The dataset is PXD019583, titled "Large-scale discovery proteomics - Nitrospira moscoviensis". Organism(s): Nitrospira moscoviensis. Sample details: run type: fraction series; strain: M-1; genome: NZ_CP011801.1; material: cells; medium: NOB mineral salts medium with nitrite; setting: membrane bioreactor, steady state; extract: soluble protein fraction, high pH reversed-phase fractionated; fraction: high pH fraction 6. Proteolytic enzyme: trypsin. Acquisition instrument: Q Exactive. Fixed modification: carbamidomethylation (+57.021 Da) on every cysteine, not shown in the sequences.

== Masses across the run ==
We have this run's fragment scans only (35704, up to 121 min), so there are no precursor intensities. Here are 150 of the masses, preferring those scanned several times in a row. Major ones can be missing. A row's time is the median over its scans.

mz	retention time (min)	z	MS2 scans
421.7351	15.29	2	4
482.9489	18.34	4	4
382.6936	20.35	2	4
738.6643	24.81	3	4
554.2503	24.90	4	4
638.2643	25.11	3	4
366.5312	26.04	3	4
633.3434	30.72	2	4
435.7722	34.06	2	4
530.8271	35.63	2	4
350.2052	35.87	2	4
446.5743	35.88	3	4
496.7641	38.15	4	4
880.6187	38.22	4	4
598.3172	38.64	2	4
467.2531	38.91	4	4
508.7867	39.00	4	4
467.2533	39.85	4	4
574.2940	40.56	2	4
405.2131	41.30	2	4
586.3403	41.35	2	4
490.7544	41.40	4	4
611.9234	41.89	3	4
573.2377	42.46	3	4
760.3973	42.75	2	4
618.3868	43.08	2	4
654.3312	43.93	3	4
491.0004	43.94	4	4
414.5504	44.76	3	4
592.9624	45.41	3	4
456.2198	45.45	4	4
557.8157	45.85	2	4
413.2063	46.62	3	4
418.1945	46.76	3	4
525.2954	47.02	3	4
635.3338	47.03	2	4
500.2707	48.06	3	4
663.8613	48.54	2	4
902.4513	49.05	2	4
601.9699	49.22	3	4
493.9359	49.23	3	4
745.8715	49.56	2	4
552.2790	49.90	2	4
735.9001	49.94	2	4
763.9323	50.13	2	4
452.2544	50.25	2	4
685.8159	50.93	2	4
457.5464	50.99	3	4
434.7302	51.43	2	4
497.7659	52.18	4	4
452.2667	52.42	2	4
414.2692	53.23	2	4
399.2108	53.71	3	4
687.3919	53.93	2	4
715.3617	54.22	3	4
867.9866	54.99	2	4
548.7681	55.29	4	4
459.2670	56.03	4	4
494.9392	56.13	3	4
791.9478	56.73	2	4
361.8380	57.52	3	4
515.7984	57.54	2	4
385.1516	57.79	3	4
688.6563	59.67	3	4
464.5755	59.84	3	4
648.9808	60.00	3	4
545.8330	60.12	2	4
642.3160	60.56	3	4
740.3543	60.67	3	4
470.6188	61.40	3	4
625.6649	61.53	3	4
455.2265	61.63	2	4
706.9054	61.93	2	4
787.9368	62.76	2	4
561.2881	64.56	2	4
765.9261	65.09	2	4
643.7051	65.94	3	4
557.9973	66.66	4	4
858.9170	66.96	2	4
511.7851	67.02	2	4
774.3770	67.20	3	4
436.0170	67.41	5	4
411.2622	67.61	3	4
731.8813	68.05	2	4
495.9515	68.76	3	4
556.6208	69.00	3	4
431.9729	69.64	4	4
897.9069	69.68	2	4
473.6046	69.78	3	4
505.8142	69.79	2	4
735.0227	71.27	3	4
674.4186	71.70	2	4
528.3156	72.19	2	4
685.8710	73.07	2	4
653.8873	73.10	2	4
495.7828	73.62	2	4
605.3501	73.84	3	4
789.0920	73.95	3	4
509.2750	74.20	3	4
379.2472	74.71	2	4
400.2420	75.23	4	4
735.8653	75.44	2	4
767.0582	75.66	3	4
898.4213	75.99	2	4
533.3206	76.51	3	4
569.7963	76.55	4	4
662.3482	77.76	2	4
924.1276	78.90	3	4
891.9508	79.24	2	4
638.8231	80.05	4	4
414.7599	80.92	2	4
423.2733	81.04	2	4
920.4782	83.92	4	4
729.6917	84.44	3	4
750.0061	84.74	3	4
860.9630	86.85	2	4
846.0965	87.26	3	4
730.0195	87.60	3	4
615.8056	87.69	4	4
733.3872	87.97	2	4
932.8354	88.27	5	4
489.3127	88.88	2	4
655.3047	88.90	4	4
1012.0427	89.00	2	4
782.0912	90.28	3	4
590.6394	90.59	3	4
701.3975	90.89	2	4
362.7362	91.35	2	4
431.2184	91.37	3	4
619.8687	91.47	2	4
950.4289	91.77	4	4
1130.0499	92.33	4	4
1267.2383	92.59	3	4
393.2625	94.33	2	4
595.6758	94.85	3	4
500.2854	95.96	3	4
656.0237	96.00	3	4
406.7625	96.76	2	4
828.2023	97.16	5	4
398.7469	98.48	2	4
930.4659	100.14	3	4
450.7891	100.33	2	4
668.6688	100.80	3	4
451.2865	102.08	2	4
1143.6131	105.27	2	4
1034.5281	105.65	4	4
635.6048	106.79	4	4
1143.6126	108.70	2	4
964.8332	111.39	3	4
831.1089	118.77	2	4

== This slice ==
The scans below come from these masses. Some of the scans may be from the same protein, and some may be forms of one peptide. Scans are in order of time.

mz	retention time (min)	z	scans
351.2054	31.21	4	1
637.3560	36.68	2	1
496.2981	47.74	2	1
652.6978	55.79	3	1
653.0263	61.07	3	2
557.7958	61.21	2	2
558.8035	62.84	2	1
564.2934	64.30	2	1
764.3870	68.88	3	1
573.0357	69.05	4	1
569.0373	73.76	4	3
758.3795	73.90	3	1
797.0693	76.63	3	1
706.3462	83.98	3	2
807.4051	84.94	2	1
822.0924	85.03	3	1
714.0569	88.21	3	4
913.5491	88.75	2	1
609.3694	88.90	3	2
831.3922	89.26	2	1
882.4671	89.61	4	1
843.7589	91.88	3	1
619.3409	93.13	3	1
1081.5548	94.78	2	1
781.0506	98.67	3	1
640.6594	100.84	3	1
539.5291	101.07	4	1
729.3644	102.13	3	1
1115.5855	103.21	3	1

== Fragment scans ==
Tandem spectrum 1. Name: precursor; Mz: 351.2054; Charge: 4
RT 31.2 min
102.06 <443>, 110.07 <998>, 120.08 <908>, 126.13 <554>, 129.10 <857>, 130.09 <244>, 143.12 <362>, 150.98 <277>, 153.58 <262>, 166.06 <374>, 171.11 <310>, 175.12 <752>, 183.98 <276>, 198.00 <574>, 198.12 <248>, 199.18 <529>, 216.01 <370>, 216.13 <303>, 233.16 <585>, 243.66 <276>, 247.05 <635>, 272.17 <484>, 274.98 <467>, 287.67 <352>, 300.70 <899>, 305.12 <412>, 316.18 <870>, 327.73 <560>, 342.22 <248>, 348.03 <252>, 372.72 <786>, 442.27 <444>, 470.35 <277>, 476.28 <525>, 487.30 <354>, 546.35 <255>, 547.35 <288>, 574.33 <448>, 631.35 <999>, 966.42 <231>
Peptide call: KSISEILGSSKPR
Assignment confidence: 99%
Ion assignments: y1 at 175.12, y2 at 272.17, y4 at 487.30, y5 at 574.33, y5++ at 287.67, y6 at 631.35, y6++ at 316.18, y7++ at 372.72, b2 at 216.13, b2-H2O at 198.12, Imm-E at 102.06

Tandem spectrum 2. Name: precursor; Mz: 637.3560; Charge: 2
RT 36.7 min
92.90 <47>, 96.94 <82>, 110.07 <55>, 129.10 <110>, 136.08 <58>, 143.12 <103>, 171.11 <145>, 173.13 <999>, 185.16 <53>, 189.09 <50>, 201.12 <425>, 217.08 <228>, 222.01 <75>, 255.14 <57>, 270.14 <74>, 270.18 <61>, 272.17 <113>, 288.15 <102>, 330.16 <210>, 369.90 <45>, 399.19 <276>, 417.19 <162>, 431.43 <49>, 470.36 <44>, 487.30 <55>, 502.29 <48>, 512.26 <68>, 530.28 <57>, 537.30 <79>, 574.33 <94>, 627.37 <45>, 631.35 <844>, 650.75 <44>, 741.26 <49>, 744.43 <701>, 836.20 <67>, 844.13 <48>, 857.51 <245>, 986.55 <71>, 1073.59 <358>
Against scan 1, this peptide measures about 128.10 Da lighter. The peaks in common include scan 1's y2, y4, y5 and y6.
Peptide call: SISEILGSSKPR
Assignment confidence: 99%
Ion assignments: y2 at 272.17, y4 at 487.30, y5 at 574.33, y6 at 631.35, y7 at 744.43, y8 at 857.51, y9 at 986.55, y10 at 1073.59, y10++ at 537.30, b2 at 201.12, b3 at 288.15, b4 at 417.19, b5 at 530.28, y2-NH3 at 255.14, b3-H2O at 270.14, b4-H2O at 399.19, b5-H2O at 512.26, a2 at 173.13, a5 at 502.29, internal-LG-CO at 143.12, internal-LG at 171.11, internal-SE-CO at 189.09, internal-SE at 217.08, internal-ISE at 330.16

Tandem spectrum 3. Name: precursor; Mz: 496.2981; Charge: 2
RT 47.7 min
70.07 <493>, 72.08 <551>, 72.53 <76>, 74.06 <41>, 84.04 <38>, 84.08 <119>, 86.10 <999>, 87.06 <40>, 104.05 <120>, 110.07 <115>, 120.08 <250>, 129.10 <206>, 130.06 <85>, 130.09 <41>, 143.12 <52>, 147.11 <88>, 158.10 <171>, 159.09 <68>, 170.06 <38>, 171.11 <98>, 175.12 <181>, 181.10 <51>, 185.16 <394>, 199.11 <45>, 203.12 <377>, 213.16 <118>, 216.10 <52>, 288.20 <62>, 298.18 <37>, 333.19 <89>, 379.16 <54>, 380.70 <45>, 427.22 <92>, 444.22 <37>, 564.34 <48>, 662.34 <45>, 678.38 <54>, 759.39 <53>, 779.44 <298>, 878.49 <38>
Peptide call: IVTNYLIR
Assignment confidence: 99%
Ion assignments: y1 at 175.12, y2 at 288.20, y4 at 564.34, y5 at 678.38, y6 at 779.44, y7 at 878.49, b2 at 213.16, a2 at 185.16, internal-TN at 216.10, internal-TNY at 379.16, Imm-V at 72.08, Imm-T at 74.06, Imm-L/I at 86.10, Imm-N at 87.06

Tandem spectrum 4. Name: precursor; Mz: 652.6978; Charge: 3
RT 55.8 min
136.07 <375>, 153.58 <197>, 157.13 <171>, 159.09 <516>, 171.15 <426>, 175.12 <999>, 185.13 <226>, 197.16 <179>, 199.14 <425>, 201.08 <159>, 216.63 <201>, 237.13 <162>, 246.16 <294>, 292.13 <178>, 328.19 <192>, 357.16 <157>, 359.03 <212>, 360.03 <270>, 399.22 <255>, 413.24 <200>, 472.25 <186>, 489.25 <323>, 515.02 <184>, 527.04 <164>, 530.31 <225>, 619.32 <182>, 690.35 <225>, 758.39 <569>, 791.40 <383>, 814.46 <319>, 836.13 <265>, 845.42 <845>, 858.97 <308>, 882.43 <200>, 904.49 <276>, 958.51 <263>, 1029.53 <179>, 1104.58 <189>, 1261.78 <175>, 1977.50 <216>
Peptide call: AKELGLTTIALSGGNGGAVAR
Assignment confidence: 90%
Ion assignments: y1 at 175.12, y2 at 246.16, y6 at 530.31, y9 at 758.39, y10 at 845.42, y11 at 958.51, y12 at 1029.53, b8 at 814.46, b8-NH3++ at 399.22, internal-ELGL at 413.24

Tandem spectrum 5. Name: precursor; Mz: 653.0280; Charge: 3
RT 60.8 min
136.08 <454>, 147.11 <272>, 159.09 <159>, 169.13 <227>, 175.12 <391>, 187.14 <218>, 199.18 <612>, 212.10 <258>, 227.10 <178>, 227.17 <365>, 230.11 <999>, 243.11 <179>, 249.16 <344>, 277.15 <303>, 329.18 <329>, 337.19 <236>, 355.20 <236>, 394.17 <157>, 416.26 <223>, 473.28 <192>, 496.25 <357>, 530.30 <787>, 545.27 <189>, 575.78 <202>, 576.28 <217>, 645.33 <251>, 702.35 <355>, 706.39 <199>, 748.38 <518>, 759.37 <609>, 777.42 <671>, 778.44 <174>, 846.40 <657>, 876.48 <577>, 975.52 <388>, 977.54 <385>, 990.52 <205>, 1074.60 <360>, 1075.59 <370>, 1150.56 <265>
Compared with scan 4, this peptide measures about 0.99 Da heavier. Shared peaks include that scan's y1 and y6. Shifted by that mass: scan 4's y9 to 759.37, y10 to 846.40.
Peptide call: AKELGLTTIALSGGN[Deamidated]GGAVAR
Assignment confidence: 90%
Ion assignments: y1 at 175.12, y4 at 416.26, y5 at 473.28, y6 at 530.30, y7 at 645.33, y8 at 702.35, y9 at 759.37, y10 at 846.40, b3 at 329.18

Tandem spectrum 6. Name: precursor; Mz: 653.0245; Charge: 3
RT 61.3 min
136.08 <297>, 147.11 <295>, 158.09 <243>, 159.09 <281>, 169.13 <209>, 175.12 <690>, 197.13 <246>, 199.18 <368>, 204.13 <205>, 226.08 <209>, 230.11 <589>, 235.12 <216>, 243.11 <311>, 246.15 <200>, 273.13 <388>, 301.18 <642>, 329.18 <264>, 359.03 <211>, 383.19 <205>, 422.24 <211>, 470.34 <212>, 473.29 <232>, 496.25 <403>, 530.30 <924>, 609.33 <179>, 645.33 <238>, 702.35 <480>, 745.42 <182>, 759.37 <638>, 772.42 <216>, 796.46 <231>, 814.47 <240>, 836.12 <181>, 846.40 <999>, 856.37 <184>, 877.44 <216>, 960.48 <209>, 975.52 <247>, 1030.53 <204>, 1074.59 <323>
The same precursor as scan 5 and at about the same time. Recurring here: scan 5's b3, y1, y5, y6, y7, y8, y9 and y10.
Peptide call: AKELGLTTIALSGGN[Deamidated]GGAVAR
Assignment confidence: 99%
Ion assignments: y1 at 175.12, y2 at 246.15, y5 at 473.29, y6 at 530.30, y7 at 645.33, y8 at 702.35, y9 at 759.37, y10 at 846.40, y12 at 1030.53, b3 at 329.18, b8 at 814.47, y1-NH3 at 158.09, b8-H2O at 796.46, a3 at 301.18

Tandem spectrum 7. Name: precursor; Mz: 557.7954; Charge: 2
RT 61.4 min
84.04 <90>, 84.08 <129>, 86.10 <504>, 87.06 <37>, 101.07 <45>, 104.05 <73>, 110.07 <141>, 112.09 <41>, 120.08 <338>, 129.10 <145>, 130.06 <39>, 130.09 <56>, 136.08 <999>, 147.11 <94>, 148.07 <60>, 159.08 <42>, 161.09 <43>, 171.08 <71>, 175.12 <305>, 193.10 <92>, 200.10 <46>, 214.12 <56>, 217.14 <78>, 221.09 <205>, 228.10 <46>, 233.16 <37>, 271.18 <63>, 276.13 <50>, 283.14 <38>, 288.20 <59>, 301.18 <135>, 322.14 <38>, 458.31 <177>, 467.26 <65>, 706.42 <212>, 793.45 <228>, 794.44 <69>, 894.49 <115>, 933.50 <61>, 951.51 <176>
Peptide call: YGTSFTGLLR
Assignment confidence: 99%
Ion assignments: y1 at 175.12, y2 at 288.20, y4 at 458.31, y6 at 706.42, y7 at 793.45, y8 at 894.49, y9 at 951.51, b2 at 221.09, b3 at 322.14, y2-NH3 at 271.18, y9-H2O at 933.50, y9-H2O++ at 467.26, a2 at 193.10, internal-GT at 159.08, Imm-L/I at 86.10, Imm-R-NH3 at 112.09, Imm-F at 120.08, Imm-Y at 136.08

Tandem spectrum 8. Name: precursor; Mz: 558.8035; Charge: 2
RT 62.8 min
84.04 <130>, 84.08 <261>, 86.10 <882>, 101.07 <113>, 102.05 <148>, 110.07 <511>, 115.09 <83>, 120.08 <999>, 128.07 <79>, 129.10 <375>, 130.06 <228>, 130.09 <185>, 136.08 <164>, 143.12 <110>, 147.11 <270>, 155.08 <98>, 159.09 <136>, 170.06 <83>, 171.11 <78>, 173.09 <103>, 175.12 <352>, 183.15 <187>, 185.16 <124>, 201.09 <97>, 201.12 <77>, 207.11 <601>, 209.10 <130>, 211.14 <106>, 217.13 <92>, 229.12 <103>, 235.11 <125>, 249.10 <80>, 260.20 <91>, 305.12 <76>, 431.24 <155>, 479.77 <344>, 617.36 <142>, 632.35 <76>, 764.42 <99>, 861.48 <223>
Peptide call: GTPPFTLLDR
Assignment confidence: 99%
Ion assignments: y1 at 175.12, y5 at 617.36, y6 at 764.42, y7 at 861.48, y7++ at 431.24, y8++ at 479.77, Imm-L/I at 86.10, Imm-F at 120.08

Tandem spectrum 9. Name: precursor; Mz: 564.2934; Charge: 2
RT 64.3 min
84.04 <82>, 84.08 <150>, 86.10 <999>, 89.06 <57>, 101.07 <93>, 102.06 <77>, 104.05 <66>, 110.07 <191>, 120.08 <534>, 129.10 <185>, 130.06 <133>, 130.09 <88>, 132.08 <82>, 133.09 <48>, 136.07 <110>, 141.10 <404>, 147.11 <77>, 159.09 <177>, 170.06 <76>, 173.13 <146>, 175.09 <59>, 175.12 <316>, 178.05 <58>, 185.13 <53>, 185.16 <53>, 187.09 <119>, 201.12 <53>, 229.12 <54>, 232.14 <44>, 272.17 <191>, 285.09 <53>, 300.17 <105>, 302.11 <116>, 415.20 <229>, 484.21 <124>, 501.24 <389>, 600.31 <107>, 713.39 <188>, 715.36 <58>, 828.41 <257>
Peptide call: LWDLVPNDR
Assignment confidence: 99%
Ion assignments: y1 at 175.12, y4 at 501.24, y5 at 600.31, y6 at 713.39, y7 at 828.41, b2 at 300.17, b3 at 415.20, y4-NH3 at 484.21, a2 at 272.17, internal-DL-CO at 201.12, internal-DL at 229.12, internal-WD at 302.11, Imm-L/I at 86.10, Imm-W at 159.09

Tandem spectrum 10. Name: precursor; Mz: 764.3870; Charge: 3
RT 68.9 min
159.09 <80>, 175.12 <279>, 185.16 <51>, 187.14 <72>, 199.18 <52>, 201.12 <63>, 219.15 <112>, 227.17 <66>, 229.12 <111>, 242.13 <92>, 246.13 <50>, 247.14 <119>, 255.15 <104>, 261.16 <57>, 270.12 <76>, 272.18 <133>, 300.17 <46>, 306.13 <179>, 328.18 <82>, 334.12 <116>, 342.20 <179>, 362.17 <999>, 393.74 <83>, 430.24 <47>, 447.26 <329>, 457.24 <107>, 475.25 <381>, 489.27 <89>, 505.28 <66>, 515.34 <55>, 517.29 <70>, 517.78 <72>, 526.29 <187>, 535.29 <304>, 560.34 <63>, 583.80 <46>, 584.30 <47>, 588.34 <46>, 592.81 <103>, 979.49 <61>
Peptide call: M[Oxidation]WTTLLLDDDPADRDAIRR picked at isotope +2
Assignment confidence: 60%
Other contenders: MW[Oxidation]TTLLLDDDPADRDAIRR picked at isotope +2, probability 10%; other, probability 30%
Positional isomers that this scan does not fully resolve.
Ion assignments, taking the likeliest candidate: y1 at 175.12, y4 at 515.34, y6++ at 393.74, y9++ at 535.29, y10++ at 592.81, b2 at 334.12, y9-H2O++ at 526.29, y10-H2O++ at 583.80, b2-CH4SO at 270.12, a2 at 306.13, internal-LLD at 342.20, Imm-W at 159.09, y10-H2O++ 13C at 584.30

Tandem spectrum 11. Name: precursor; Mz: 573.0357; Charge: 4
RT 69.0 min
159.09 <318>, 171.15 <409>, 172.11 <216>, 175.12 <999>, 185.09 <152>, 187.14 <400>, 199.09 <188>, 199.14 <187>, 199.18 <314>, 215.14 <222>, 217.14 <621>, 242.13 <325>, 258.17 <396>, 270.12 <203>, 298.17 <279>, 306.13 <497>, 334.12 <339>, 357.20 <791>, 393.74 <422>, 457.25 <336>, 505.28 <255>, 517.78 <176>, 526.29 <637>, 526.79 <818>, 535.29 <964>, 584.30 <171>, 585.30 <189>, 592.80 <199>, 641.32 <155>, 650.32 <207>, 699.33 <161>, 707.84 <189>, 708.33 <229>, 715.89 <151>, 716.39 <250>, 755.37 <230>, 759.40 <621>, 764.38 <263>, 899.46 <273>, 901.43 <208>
Peptide call: M[Oxidation]WTTLLLDDDPADRDAIRR
Assignment confidence: 99%
Ion assignments: y1 at 175.12, y4++ at 258.17, y6++ at 393.74, y9++ at 535.29, y9+++ at 357.20, y10++ at 592.80, y11++ at 650.32, y12++ at 707.84, y13++ at 764.38, y15+++ at 585.30, b2 at 334.12, y9-H2O++ at 526.29, y9-NH3++ at 526.79, y10-NH3++ at 584.30, y11-H2O++ at 641.32, y13-H2O++ at 755.37, b2-CH4SO at 270.12, a2 at 306.13, internal-TL-CO at 187.14, internal-TL at 215.14, Imm-W at 159.09, y12++ 13C at 708.33

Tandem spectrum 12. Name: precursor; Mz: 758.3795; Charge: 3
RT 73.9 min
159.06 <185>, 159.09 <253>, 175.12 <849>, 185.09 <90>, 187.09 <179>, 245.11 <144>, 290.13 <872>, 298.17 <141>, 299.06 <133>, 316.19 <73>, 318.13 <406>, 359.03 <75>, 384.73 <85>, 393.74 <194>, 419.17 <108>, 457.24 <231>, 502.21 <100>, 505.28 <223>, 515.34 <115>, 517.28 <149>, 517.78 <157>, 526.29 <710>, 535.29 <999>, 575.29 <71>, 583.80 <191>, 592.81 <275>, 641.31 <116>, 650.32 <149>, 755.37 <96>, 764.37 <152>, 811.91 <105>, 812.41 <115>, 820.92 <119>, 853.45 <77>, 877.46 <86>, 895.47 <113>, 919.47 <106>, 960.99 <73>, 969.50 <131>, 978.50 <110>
Relative to scan 11, this peptide measures about 16.00 Da lighter. Recurring here: scan 11's y1, y6++, y9++, y10++, y11++ and y13++. Shifted by that mass: scan 11's b2 to 318.13.
Peptide call: MWTTLLLDDDPADRDAIRR
Assignment confidence: 99%
Ion assignments: y1 at 175.12, y4 at 515.34, y6++ at 393.74, y9++ at 535.29, y10++ at 592.81, y11++ at 650.32, y13++ at 764.37, y14++ at 820.92, y15++ at 877.46, y17++ at 978.50, b2 at 318.13, b3 at 419.17, y6-H2O++ at 384.73, y9-H2O++ at 526.29, y10-H2O++ at 583.80, y11-H2O++ at 641.31, y13-H2O++ at 755.37, y14-H2O++ at 811.91, y16-NH3++ at 919.47, y17-H2O++ at 969.50, b4-H2O at 502.21, a2 at 290.13, internal-TTL-H2O at 298.17, internal-TTL at 316.19, Imm-W at 159.09, y14-H2O++ 13C at 812.41

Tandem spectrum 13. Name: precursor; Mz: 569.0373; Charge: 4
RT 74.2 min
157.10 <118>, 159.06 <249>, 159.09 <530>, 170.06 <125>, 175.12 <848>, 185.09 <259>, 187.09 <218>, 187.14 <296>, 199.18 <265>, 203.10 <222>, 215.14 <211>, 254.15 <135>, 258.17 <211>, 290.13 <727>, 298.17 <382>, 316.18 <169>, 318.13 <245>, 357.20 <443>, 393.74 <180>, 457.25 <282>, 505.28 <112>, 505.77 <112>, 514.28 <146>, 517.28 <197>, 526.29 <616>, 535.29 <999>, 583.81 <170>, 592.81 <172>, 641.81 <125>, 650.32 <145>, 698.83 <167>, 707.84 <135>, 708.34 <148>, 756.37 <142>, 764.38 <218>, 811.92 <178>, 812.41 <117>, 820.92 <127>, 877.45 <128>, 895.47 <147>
The same neutral mass as scan 12, in a different charge state and at about the same time. Shared peaks include scan 12's b2, y1, y6++, y9++, y10++, y11++, y13++ and y14++.
Peptide call: MWTTLLLDDDPADRDAIRR
Assignment confidence: 99%
Ion assignments: y1 at 175.12, y4++ at 258.17, y6++ at 393.74, y9++ at 535.29, y9+++ at 357.20, y10++ at 592.81, y11++ at 650.32, y12++ at 707.84, y13++ at 764.38, y14++ at 820.92, b2 at 318.13, y9-H2O++ at 526.29, y10-H2O++ at 583.81, y11-NH3++ at 641.81, y12-H2O++ at 698.83, y14-H2O++ at 811.92, y14-NH3++ at 812.41, a2 at 290.13, internal-TT-H2O at 185.09, internal-TL-CO at 187.14, internal-TT at 203.10, internal-TL at 215.14, internal-TTL-H2O at 298.17, internal-TTL at 316.18, Imm-W at 159.09, y12++ 13C at 708.34

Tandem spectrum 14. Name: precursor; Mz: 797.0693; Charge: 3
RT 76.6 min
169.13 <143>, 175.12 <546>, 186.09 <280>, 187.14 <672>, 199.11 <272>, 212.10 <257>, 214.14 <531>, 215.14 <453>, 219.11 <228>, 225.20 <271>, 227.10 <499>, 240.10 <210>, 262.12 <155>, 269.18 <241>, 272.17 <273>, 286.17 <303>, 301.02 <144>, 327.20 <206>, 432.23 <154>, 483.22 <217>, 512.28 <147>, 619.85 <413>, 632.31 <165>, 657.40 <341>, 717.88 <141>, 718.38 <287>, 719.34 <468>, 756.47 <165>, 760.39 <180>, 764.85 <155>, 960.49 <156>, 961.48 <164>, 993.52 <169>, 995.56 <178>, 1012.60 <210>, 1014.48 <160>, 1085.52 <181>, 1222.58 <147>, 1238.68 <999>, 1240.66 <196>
Peptide call: ANVNLVSDPNYLQQLSNSGAQR picked at isotope +1
Assignment confidence: 85%
Other contenders: other, probability 15%
Ion assignments: y1 at 175.12, y6 at 632.31, y7 at 719.34, y9 at 960.49, b2 at 186.09, b5 at 512.28

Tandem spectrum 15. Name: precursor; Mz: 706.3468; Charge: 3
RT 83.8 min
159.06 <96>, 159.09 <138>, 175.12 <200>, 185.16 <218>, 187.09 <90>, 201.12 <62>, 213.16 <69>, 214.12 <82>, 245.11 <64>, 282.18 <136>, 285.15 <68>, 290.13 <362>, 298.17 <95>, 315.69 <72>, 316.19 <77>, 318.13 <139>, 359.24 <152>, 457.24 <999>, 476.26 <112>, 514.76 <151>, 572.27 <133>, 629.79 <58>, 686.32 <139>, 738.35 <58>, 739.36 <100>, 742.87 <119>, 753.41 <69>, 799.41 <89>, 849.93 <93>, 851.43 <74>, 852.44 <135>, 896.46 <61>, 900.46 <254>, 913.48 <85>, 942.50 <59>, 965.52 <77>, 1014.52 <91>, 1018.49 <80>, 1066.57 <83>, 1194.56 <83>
Compared with scan 12, this peptide measures about 156.10 Da lighter. The peaks in common include that scan's b2 and y1. Shifted by that mass, divided by the ion's charge: that scan's y4 to 359.24 (y3 here), y6++ to 315.69 (y5++ here), y9++ to 457.24 (y8++ here), y10++ to 514.76 (y9++ here), y11++ to 572.27 (y10++ here).
Peptide call: MWTTLLLDDDPADRDAIR
Assignment confidence: 99%
Ion assignments: y1 at 175.12, y3 at 359.24, y5++ at 315.69, y8 at 913.48, y8++ at 457.24, y9++ at 514.76, y10++ at 572.27, y11++ at 629.79, y12++ at 686.32, y13++ at 742.87, y14++ at 799.41, y15++ at 849.93, y16++ at 900.46, b2 at 318.13, y8-NH3 at 896.46, a2 at 290.13, internal-TTL-H2O at 298.17, internal-TTL at 316.19, Imm-W at 159.09

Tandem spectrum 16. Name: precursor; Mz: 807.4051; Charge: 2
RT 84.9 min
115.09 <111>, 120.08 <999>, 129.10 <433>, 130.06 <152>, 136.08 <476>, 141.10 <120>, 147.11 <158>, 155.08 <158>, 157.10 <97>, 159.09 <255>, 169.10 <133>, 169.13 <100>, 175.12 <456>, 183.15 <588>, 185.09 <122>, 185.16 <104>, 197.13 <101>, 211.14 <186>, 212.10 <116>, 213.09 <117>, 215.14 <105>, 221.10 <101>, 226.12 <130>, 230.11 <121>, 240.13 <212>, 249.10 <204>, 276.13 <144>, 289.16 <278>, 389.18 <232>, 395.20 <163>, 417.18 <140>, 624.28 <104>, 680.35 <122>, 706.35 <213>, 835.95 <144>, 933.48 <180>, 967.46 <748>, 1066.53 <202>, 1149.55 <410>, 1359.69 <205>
Peptide call: QTGFLVPFVGYDNR picked at isotope +1
Assignment confidence: 90%
Ion assignments: y1 at 175.12, y2 at 289.16, y8 at 967.46, y9 at 1066.53, b2 at 230.11, b2-H2O at 212.10, b2-NH3 at 213.09, b4-NH3 at 417.18, internal-VG-CO at 129.10, internal-VG at 157.10, internal-VP-CO at 169.13, internal-VP at 197.13, Imm-F at 120.08, Imm-Y at 136.08

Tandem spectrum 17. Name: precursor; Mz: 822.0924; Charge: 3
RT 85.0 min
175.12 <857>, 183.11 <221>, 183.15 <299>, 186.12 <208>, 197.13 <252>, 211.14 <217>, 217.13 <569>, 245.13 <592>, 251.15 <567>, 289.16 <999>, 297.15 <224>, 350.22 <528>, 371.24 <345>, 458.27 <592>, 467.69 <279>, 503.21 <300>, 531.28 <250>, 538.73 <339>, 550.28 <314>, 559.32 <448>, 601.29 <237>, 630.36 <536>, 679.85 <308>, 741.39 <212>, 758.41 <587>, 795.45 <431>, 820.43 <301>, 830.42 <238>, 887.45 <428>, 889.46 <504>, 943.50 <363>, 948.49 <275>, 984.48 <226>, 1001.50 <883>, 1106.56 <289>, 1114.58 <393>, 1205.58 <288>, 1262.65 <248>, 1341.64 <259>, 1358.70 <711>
Peptide call: SSKEVLEGLYPFLNEQATSPVR
Assignment confidence: 99%
Ion assignments: y1 at 175.12, y3 at 371.24, y3++ at 186.12, y4 at 458.27, y5 at 559.32, y6 at 630.36, y7 at 758.41, y8 at 887.45, y9 at 1001.50, y10 at 1114.58, y12 at 1358.70, y12++ at 679.85, b5 at 531.28, b8 at 830.42, b9 at 943.50, b10 at 1106.56, y7-NH3 at 741.39, y9-NH3 at 984.48, internal-PV at 197.13, internal-PF-CO at 217.13, internal-PF at 245.13, internal-PFLNE at 601.29

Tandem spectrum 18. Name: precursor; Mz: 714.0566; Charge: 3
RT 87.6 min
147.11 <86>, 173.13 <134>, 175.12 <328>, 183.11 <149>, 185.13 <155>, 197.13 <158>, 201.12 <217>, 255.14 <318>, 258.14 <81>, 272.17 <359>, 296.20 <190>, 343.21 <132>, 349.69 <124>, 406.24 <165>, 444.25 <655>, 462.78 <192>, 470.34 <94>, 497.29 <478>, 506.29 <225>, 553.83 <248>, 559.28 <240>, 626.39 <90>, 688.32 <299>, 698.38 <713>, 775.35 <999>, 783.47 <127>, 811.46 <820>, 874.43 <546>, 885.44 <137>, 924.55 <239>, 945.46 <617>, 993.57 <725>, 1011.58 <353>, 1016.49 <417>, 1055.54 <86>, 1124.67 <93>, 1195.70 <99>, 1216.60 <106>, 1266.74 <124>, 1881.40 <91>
Peptide call: ERVELAIISLAAVSEDTAPR
Assignment confidence: 99%
Ion assignments: y1 at 175.12, y2 at 272.17, y3 at 343.21, y4 at 444.25, y5 at 559.28, y6 at 688.32, y7 at 775.35, y8 at 874.43, y9 at 945.46, y10 at 1016.49, y12 at 1216.60, b6 at 698.38, b6++ at 349.69, b7 at 811.46, b7++ at 406.24, b8 at 924.55, b8++ at 462.78, b9 at 1011.58, b9++ at 506.29, b10 at 1124.67, b11 at 1195.70, b12 at 1266.74, y2-NH3 at 255.14, b9-H2O at 993.57, b9-H2O++ at 497.29, b10-H2O++ at 553.83, a7 at 783.47, internal-IS-CO at 173.13, internal-IS-H2O at 183.11, internal-LA at 185.13, internal-IS at 201.12, internal-AVS at 258.14

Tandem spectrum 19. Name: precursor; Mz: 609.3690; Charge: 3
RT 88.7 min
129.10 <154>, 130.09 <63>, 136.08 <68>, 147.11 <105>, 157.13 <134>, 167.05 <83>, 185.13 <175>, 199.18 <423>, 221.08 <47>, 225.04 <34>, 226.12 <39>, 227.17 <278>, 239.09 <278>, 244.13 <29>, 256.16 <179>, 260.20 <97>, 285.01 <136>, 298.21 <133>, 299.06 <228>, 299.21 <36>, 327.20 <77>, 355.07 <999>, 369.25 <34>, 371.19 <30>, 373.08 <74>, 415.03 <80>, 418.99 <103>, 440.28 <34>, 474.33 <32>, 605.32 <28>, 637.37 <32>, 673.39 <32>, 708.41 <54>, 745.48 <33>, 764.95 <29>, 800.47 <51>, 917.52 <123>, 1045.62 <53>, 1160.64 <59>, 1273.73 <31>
Peptide call: ILALAALDKGDGLTTLLK
Assignment confidence: 99%
Ion assignments: y1 at 147.11, y2 at 260.20, y4 at 474.33, y7 at 745.48, y9 at 917.52, y10 at 1045.62, y11 at 1160.64, y12 at 1273.73, y12++ at 637.37, y14++ at 708.41, y15++ at 764.95, y16++ at 800.47, b2 at 227.17, b3 at 298.21, y1-H2O at 129.10, y1-NH3 at 130.09, a2 at 199.18, internal-ALA at 256.16, internal-ALAA at 327.20, internal-LALA at 369.25, internal-AALD at 371.19

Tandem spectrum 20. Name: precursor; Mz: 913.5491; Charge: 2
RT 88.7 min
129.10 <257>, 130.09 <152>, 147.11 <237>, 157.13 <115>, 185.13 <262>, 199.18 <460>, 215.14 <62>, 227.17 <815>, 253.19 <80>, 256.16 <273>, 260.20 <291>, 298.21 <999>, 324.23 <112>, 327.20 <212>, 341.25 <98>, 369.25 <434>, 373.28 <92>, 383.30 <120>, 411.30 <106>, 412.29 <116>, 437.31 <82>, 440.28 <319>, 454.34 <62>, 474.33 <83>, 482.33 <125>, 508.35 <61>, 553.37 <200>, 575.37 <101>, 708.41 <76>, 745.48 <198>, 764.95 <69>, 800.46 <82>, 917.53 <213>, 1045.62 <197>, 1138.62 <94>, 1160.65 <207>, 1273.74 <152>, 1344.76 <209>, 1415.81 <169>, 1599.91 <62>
Same neutral mass as scan 19, in a different charge state and at about the same time. The peaks in common include that scan's y7, y9, y10, y11, y12, y14++, y15++ and y16++.
Peptide call: ILALAALDKGDGLTTLLK
Assignment confidence: 99%
Ion assignments: y1 at 147.11, y2 at 260.20, y3 at 373.28, y4 at 474.33, y5 at 575.37, y7 at 745.48, y9 at 917.53, y10 at 1045.62, y11 at 1160.65, y12 at 1273.74, y13 at 1344.76, y14 at 1415.81, y14++ at 708.41, y15++ at 764.95, y16 at 1599.91, y16++ at 800.46, b2 at 227.17, b3 at 298.21, b4 at 411.30, b5 at 482.33, b6 at 553.37, y1-H2O at 129.10, y1-NH3 at 130.09, a2 at 199.18, a4 at 383.30, a5 at 454.34, internal-LA-CO at 157.13, internal-LA at 185.13, internal-LT at 215.14, internal-ALA at 256.16, internal-ALAA at 327.20, internal-LALA at 369.25

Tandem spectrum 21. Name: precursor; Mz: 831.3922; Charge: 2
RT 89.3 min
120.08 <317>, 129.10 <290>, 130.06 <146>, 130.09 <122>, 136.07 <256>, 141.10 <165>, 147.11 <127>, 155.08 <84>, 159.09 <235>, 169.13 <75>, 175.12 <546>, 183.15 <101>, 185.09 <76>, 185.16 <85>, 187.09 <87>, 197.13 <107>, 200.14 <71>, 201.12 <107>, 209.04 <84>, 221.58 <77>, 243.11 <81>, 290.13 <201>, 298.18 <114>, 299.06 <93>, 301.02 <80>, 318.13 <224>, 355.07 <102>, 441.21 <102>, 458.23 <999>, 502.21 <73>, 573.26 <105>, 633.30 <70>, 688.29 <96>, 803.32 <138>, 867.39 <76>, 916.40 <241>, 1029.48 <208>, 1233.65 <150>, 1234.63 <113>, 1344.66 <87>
Relative to scan 15, this peptide measures about 455.25 Da lighter. The peaks in common include scan 15's b2 and y1. Shifted by that mass: that scan's y8 to 458.23 (y4 here).
Peptide call: MWTTLLLDDDPADR
Assignment confidence: 99%
Ion assignments: y1 at 175.12, y4 at 458.23, y5 at 573.26, y6 at 688.29, y7 at 803.32, y8 at 916.40, y9 at 1029.48, y12 at 1344.66, b2 at 318.13, b5 at 633.30, y4-NH3 at 441.21, b4-H2O at 502.21, a2 at 290.13, Imm-W at 159.09

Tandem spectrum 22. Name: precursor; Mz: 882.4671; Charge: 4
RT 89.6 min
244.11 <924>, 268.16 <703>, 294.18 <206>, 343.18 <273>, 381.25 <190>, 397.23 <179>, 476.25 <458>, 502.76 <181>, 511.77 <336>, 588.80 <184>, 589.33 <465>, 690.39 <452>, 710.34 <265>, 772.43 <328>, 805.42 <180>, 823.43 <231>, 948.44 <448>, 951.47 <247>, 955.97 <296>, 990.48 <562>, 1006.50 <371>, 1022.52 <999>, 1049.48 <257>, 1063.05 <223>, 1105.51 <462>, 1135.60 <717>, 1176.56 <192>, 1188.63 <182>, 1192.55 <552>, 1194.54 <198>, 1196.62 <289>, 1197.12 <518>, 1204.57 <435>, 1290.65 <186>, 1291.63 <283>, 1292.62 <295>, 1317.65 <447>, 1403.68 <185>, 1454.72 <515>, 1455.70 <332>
Peptide call: LTADHATIQALPGILTATGQVHLVDSQADLTAER
Assignment confidence: 90%
Ion assignments: y4 at 476.25, y5 at 589.33, y9 at 990.48, y10 at 1105.51, y11 at 1204.57, y12 at 1317.65, y13 at 1454.72, y18++ at 955.97, y19++ at 1006.50, y20++ at 1063.05, y23++ at 1196.62, b7 at 710.34, b8 at 823.43, b10 at 1022.52, b10++ at 511.77, b11 at 1135.60, b3-H2O at 268.16, b8-H2O at 805.42, b10-H2O++ at 502.76, internal-LPGI at 381.25, y23++ 13C at 1197.12

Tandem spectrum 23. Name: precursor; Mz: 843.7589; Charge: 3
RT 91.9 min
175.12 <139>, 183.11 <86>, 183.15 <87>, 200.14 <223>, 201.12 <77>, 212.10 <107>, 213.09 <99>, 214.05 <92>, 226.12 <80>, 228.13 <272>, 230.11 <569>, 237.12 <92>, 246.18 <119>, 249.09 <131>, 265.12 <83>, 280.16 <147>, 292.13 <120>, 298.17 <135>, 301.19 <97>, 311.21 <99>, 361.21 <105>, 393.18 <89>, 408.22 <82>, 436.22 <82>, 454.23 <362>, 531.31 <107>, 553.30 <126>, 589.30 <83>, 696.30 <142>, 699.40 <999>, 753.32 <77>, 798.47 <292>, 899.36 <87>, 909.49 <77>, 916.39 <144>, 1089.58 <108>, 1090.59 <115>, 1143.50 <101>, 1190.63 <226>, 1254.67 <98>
Peptide call: TM[Oxidation]SFNVGYINPVTYQVPAGIDVK
Assignment confidence: 99%
Ion assignments: y2 at 246.18, y3 at 361.21, y5 at 531.31, y7 at 699.40, y8 at 798.47, y10 at 1089.58, y11 at 1190.63, b2 at 249.09, b6 at 696.30, b7 at 753.32, b8 at 916.39, b10 at 1143.50, y9-NH3 at 909.49, b8-NH3 at 899.36, internal-VT-H2O at 183.11, internal-IN-CO at 200.14, internal-VT at 201.12, internal-NP at 212.10, internal-PAG at 226.12, internal-IN at 228.13, internal-TY-CO at 237.12, internal-TY at 265.12, internal-PVT-H2O at 280.16, internal-YQ at 292.13, internal-PVT at 298.17, internal-TYQ at 393.18, internal-PAGID at 454.23, internal-PAGIDV at 553.30, internal-PVTYQ at 589.30, y10 13C at 1090.59

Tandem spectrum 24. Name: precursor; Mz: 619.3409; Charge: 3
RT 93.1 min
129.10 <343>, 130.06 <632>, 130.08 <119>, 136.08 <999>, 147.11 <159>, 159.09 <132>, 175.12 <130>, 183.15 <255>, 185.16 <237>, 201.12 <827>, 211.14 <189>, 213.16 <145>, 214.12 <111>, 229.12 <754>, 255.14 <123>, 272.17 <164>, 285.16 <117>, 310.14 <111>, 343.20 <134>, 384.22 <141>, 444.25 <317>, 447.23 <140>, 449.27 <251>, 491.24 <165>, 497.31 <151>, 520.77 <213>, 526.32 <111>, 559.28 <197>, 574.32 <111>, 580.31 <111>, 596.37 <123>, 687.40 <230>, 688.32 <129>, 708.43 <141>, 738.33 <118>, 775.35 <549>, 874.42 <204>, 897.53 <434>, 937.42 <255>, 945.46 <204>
Peptide call: VELAIISLAAVSEDTAPR picked at isotope +1
Assignment confidence: 99%
Ion assignments: y1 at 175.12, y2 at 272.17, y3 at 343.20, y4 at 444.25, y5 at 559.28, y6 at 688.32, y7 at 775.35, y8 at 874.42, y9 at 945.46, b2 at 229.12, b5 at 526.32, y2-NH3 at 255.14, y4-NH3++ at 214.12, b7-H2O at 708.43, a2 at 201.12

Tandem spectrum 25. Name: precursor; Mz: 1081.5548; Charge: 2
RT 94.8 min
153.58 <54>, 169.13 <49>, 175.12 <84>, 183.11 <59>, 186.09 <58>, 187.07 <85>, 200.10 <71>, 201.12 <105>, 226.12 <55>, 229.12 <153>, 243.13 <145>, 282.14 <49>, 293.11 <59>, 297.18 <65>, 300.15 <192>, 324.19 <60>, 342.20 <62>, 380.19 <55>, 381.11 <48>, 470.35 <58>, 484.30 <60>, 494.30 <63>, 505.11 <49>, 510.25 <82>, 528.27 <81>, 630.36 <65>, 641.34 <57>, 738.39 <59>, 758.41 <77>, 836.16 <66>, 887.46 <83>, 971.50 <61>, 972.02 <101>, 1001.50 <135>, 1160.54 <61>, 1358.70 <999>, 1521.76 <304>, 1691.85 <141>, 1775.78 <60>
Compared with scan 17, this peptide measures about 302.16 Da lighter. Shared peaks include that scan's y1, y6, y7, y8, y9 and y12. Moved by the same mass: scan 17's b5 to 229.12 (b2 here), b8 to 528.27 (b5 here), b9 to 641.34 (b6 here).
Peptide call: EVLEGLYPFLNEQATSPVR
Assignment confidence: 99%
Ion assignments: y1 at 175.12, y6 at 630.36, y7 at 758.41, y8 at 887.46, y9 at 1001.50, y12 at 1358.70, y13 at 1521.76, y15 at 1691.85, b2 at 229.12, b3 at 342.20, b5 at 528.27, b6 at 641.34, b3-H2O at 324.19, b5-H2O at 510.25, a2 at 201.12, internal-EG at 187.07, internal-QA at 200.10, internal-LE at 243.13, internal-LEG-H2O at 282.14, internal-LEG at 300.15

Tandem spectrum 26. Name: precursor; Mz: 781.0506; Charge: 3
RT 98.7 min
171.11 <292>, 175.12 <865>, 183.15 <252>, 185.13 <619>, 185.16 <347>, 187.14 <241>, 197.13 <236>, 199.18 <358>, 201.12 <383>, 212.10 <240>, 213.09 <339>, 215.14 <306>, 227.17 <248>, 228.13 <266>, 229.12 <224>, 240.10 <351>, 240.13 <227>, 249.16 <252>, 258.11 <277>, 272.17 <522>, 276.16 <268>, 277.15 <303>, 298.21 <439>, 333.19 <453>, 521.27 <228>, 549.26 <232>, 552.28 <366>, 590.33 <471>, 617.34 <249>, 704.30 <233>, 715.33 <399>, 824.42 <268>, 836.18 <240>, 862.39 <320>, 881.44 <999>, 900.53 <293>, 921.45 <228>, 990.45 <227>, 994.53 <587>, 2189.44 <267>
Peptide call: SAKPDDTFQQEVIGYASGLWK picked at isotope +1
Assignment confidence: 90%
Ion assignments: y2 at 333.19, y5 at 590.33, y7 at 824.42, y8 at 881.44, y9 at 994.53, y16++ at 921.45, b7 at 715.33, b8 at 862.39, b9 at 990.45

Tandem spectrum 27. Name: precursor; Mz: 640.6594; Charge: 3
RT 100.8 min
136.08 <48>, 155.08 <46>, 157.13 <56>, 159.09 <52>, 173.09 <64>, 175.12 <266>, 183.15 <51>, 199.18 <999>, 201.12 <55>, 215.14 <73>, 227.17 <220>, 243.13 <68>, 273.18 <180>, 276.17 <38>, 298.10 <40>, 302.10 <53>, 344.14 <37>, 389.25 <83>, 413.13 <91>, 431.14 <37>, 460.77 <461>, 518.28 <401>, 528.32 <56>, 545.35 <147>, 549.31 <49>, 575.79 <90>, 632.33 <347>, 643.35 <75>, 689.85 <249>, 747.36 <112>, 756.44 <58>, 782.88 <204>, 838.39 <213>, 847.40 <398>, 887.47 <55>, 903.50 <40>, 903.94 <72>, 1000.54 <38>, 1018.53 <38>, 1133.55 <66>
Peptide call: LIEADDLDDFLDRLTR
Assignment confidence: 99%
Ion assignments: y1 at 175.12, y2 at 276.17, y3 at 389.25, y4 at 545.35, y4++ at 273.18, y7++ at 460.77, y8++ at 518.28, y9++ at 575.79, y10++ at 632.33, y11++ at 689.85, y12++ at 747.36, y13++ at 782.88, y14++ at 847.40, y15++ at 903.94, b2 at 227.17, y4-NH3 at 528.32, y5-NH3 at 643.35, y6-NH3 at 756.44, y7-NH3 at 903.50, y8-NH3 at 1018.53, y9-NH3 at 1133.55, y14-H2O++ at 838.39, a2 at 199.18, internal-LT at 215.14, internal-IE at 243.13, internal-ADD at 302.10, internal-DDL at 344.14, internal-EADD at 431.14

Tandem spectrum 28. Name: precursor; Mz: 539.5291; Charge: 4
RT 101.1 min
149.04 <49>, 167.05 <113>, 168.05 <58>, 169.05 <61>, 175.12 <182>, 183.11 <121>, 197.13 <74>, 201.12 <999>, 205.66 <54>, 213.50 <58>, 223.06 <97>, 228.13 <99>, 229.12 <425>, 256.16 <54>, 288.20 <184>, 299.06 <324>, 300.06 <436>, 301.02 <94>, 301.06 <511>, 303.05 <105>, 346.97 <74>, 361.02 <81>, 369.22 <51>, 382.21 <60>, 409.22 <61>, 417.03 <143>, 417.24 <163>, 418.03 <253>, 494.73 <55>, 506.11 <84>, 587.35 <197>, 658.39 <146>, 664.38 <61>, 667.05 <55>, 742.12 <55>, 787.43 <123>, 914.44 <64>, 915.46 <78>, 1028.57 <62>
Peptide call: DLVEEFKEHLQEAGIEIR
Assignment confidence: 90%
Ion assignments: y1 at 175.12, y2 at 288.20, y3 at 417.24, y5 at 587.35, y6 at 658.39, y7 at 787.43, y9 at 1028.57, b2 at 229.12, a2 at 201.12

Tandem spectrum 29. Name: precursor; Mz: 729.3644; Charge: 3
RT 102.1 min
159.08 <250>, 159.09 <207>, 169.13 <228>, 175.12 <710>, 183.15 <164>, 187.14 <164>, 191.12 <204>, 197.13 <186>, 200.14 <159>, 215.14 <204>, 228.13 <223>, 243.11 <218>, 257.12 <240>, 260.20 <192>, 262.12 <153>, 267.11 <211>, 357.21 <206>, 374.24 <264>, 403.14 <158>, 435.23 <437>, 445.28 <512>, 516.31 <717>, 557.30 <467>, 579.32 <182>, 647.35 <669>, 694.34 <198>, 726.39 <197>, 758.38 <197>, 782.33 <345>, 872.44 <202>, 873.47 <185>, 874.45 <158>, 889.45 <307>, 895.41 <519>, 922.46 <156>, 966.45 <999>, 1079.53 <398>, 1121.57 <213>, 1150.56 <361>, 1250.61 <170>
Peptide call: TGDEIEHLALAFNQMAANLK
Assignment confidence: 99%
Ion assignments: y2 at 260.20, y3 at 374.24, y4 at 445.28, y5 at 516.31, y6 at 647.35, y8 at 889.45, b2 at 159.08, b4 at 403.14, b7 at 782.33, b8 at 895.41, b9 at 966.45, b10 at 1079.53, b11 at 1150.56, y3-NH3 at 357.21, y7-NH3 at 758.38, y8-NH3 at 872.44, internal-NL-CO at 200.14, internal-NL at 228.13, internal-NQ at 243.11, internal-AAN at 257.12, internal-FN at 262.12, internal-EH at 267.11

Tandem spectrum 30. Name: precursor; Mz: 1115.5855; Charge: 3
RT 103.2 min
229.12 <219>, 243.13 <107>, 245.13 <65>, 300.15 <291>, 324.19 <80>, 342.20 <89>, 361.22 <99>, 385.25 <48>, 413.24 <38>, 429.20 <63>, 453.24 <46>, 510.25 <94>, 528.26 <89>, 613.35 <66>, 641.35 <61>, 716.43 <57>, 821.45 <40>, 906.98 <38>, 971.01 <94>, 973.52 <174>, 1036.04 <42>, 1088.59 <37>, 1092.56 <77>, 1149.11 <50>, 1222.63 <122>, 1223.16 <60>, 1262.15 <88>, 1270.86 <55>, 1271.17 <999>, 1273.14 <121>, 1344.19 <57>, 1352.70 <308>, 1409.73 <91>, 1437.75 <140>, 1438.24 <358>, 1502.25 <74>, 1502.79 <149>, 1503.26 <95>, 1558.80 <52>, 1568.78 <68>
Relative to scan 25, the neutral mass is about 1182.64 Da heavier. Shared peaks include scan 25's b2, b3, b5 and b6.
Peptide call: EVLEGLYPFLNEQATSPVRLDQELLESVR
Assignment confidence: 90%
Ion assignments: y3 at 361.22, y6 at 716.43, y8 at 973.52, y16++ at 906.98, y17++ at 971.01, y19++ at 1092.56, y20++ at 1149.11, y21++ at 1222.63, y22++ at 1271.17, y23++ at 1352.70, y25++ at 1437.75, y26++ at 1502.25, y27++ at 1558.80, b2 at 229.12, b3 at 342.20, b5 at 528.26, b6 at 641.35, y22-H2O++ at 1262.15, y23-NH3++ at 1344.19, b3-H2O at 324.19, b4-H2O at 453.24, b5-H2O at 510.25, a6 at 613.35, internal-LE at 243.13, internal-PF at 245.13, internal-LEG at 300.15, internal-LEGL at 413.24, y25++ 13C at 1438.24

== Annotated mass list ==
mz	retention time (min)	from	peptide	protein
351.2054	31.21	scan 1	KSISEILGSSKPR	Uncharacterized protein (A0A0K2GAQ2)
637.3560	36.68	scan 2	SISEILGSSKPR	Uncharacterized protein (A0A0K2GAQ2)
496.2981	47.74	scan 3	IVTNYLIR	histidine kinase (A0A0K2GGD8)
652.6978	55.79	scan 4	AKELGLTTIALSGGNGGAVAR	gmhA
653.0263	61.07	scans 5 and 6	AKELGLTTIALSGGN[Deamidated]GGAVAR	gmhA
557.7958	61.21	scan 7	YGTSFTGLLR	Putative 2-octaprenyl-3-methyl-6-methoxy-1, 4-benzoquinol hydroxylase (A0A0K2GCY0)
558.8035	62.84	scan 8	GTPPFTLLDR	Putative 2-octaprenyl-3-methyl-6-methoxy-1, 4-benzoquinol hydroxylase (A0A0K2GCY0)
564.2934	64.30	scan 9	LWDLVPNDR	histidine kinase (A0A0K2GGD8)
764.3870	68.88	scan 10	M[Oxidation]WTTLLLDDDPADRDAIRR picked at isotope +2 (uncertain)	Response regulatory domain-containing protein (A0A0K2G9R1), if the peptide is right
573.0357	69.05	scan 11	M[Oxidation]WTTLLLDDDPADRDAIRR	Response regulatory domain-containing protein (A0A0K2G9R1)
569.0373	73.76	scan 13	MWTTLLLDDDPADRDAIRR	Response regulatory domain-containing protein (A0A0K2G9R1)
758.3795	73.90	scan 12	MWTTLLLDDDPADRDAIRR	Response regulatory domain-containing protein (A0A0K2G9R1)
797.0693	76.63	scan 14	ANVNLVSDPNYLQQLSNSGAQR picked at isotope +1	LPS-assembly protein LptD (A0A0K2GA99)
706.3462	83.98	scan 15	MWTTLLLDDDPADRDAIR	Response regulatory domain-containing protein (A0A0K2G9R1)
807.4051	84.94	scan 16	QTGFLVPFVGYDNR picked at isotope +1	LPS-assembly protein LptD (A0A0K2GA99)
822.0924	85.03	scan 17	SSKEVLEGLYPFLNEQATSPVR	gmhA
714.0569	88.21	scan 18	ERVELAIISLAAVSEDTAPR	Response regulatory domain-containing protein (A0A0K2G9R1)
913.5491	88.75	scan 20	ILALAALDKGDGLTTLLK	Response regulatory domain-containing protein (A0A0K2G9R1)
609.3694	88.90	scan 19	ILALAALDKGDGLTTLLK	Response regulatory domain-containing protein (A0A0K2G9R1)
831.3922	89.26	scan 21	MWTTLLLDDDPADR	Response regulatory domain-containing protein (A0A0K2G9R1)
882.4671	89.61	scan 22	LTADHATIQALPGILTATGQVHLVDSQADLTAER	LPS-assembly protein LptD (A0A0K2GA99)
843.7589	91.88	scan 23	TM[Oxidation]SFNVGYINPVTYQVPAGIDVK	rplF
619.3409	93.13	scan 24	VELAIISLAAVSEDTAPR picked at isotope +1	Response regulatory domain-containing protein (A0A0K2G9R1)
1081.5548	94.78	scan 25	EVLEGLYPFLNEQATSPVR	gmhA
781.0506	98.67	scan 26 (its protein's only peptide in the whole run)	SAKPDDTFQQEVIGYASGLWK picked at isotope +1	Uncharacterized protein (A0A0K2GFJ7) (rests on one peptide)
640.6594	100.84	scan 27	LIEADDLDDFLDRLTR	Response regulatory domain-containing protein (A0A0K2G9R1)
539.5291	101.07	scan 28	DLVEEFKEHLQEAGIEIR	Uncharacterized protein (A0A0K2GAQ2)
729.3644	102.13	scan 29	TGDEIEHLALAFNQMAANLK	histidine kinase (A0A0K2GGD8)
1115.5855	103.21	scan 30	EVLEGLYPFLNEQATSPVRLDQELLESVR	gmhA

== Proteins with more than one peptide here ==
- Scans 1, 2 and 28: 3 peptides of Uncharacterized protein (NITMOv2_1254, A0A0K2GAQ2). These scans cover residues 7-37 of its 158 residues.
- Scans 3, 9 and 29: 3 peptides of histidine kinase (NITMOv2_3631, A0A0K2GGD8). These scans cover residues 126-133, 385-404 and 467-475 of its 1059 residues.
- Scans 4, 5, 6, 17, 25 and 30: 4 peptides of Phosphoheptose isomerase (gmhA, A0A088ND31). These scans cover residues 2-33 and 159-179 of its 229 residues.
- Scans 7 and 8: 2 peptides of Putative 2-octaprenyl-3-methyl-6-methoxy-1, 4-benzoquinol hydroxylase (NITMOv2_2393, A0A0K2GCY0). These scans cover residues 127-136 and 393-402 of its 423 residues.
- Scans 11, 12, 13, 15, 18, 19, 20, 21, 24 and 27: 7 peptides of Response regulatory domain-containing protein (NITMOv2_1168, A0A0K2G9R1). These scans cover residues 1-19, 28-63 and 76-93 of its 127 residues. Scan 10 may belong here too.
- Scans 14, 16 and 22: 3 peptides of LPS-assembly protein LptD (NITMOv2_1443, A0A0K2GA99). These scans cover residues 75-108, 210-223 and 318-339 of its 813 residues.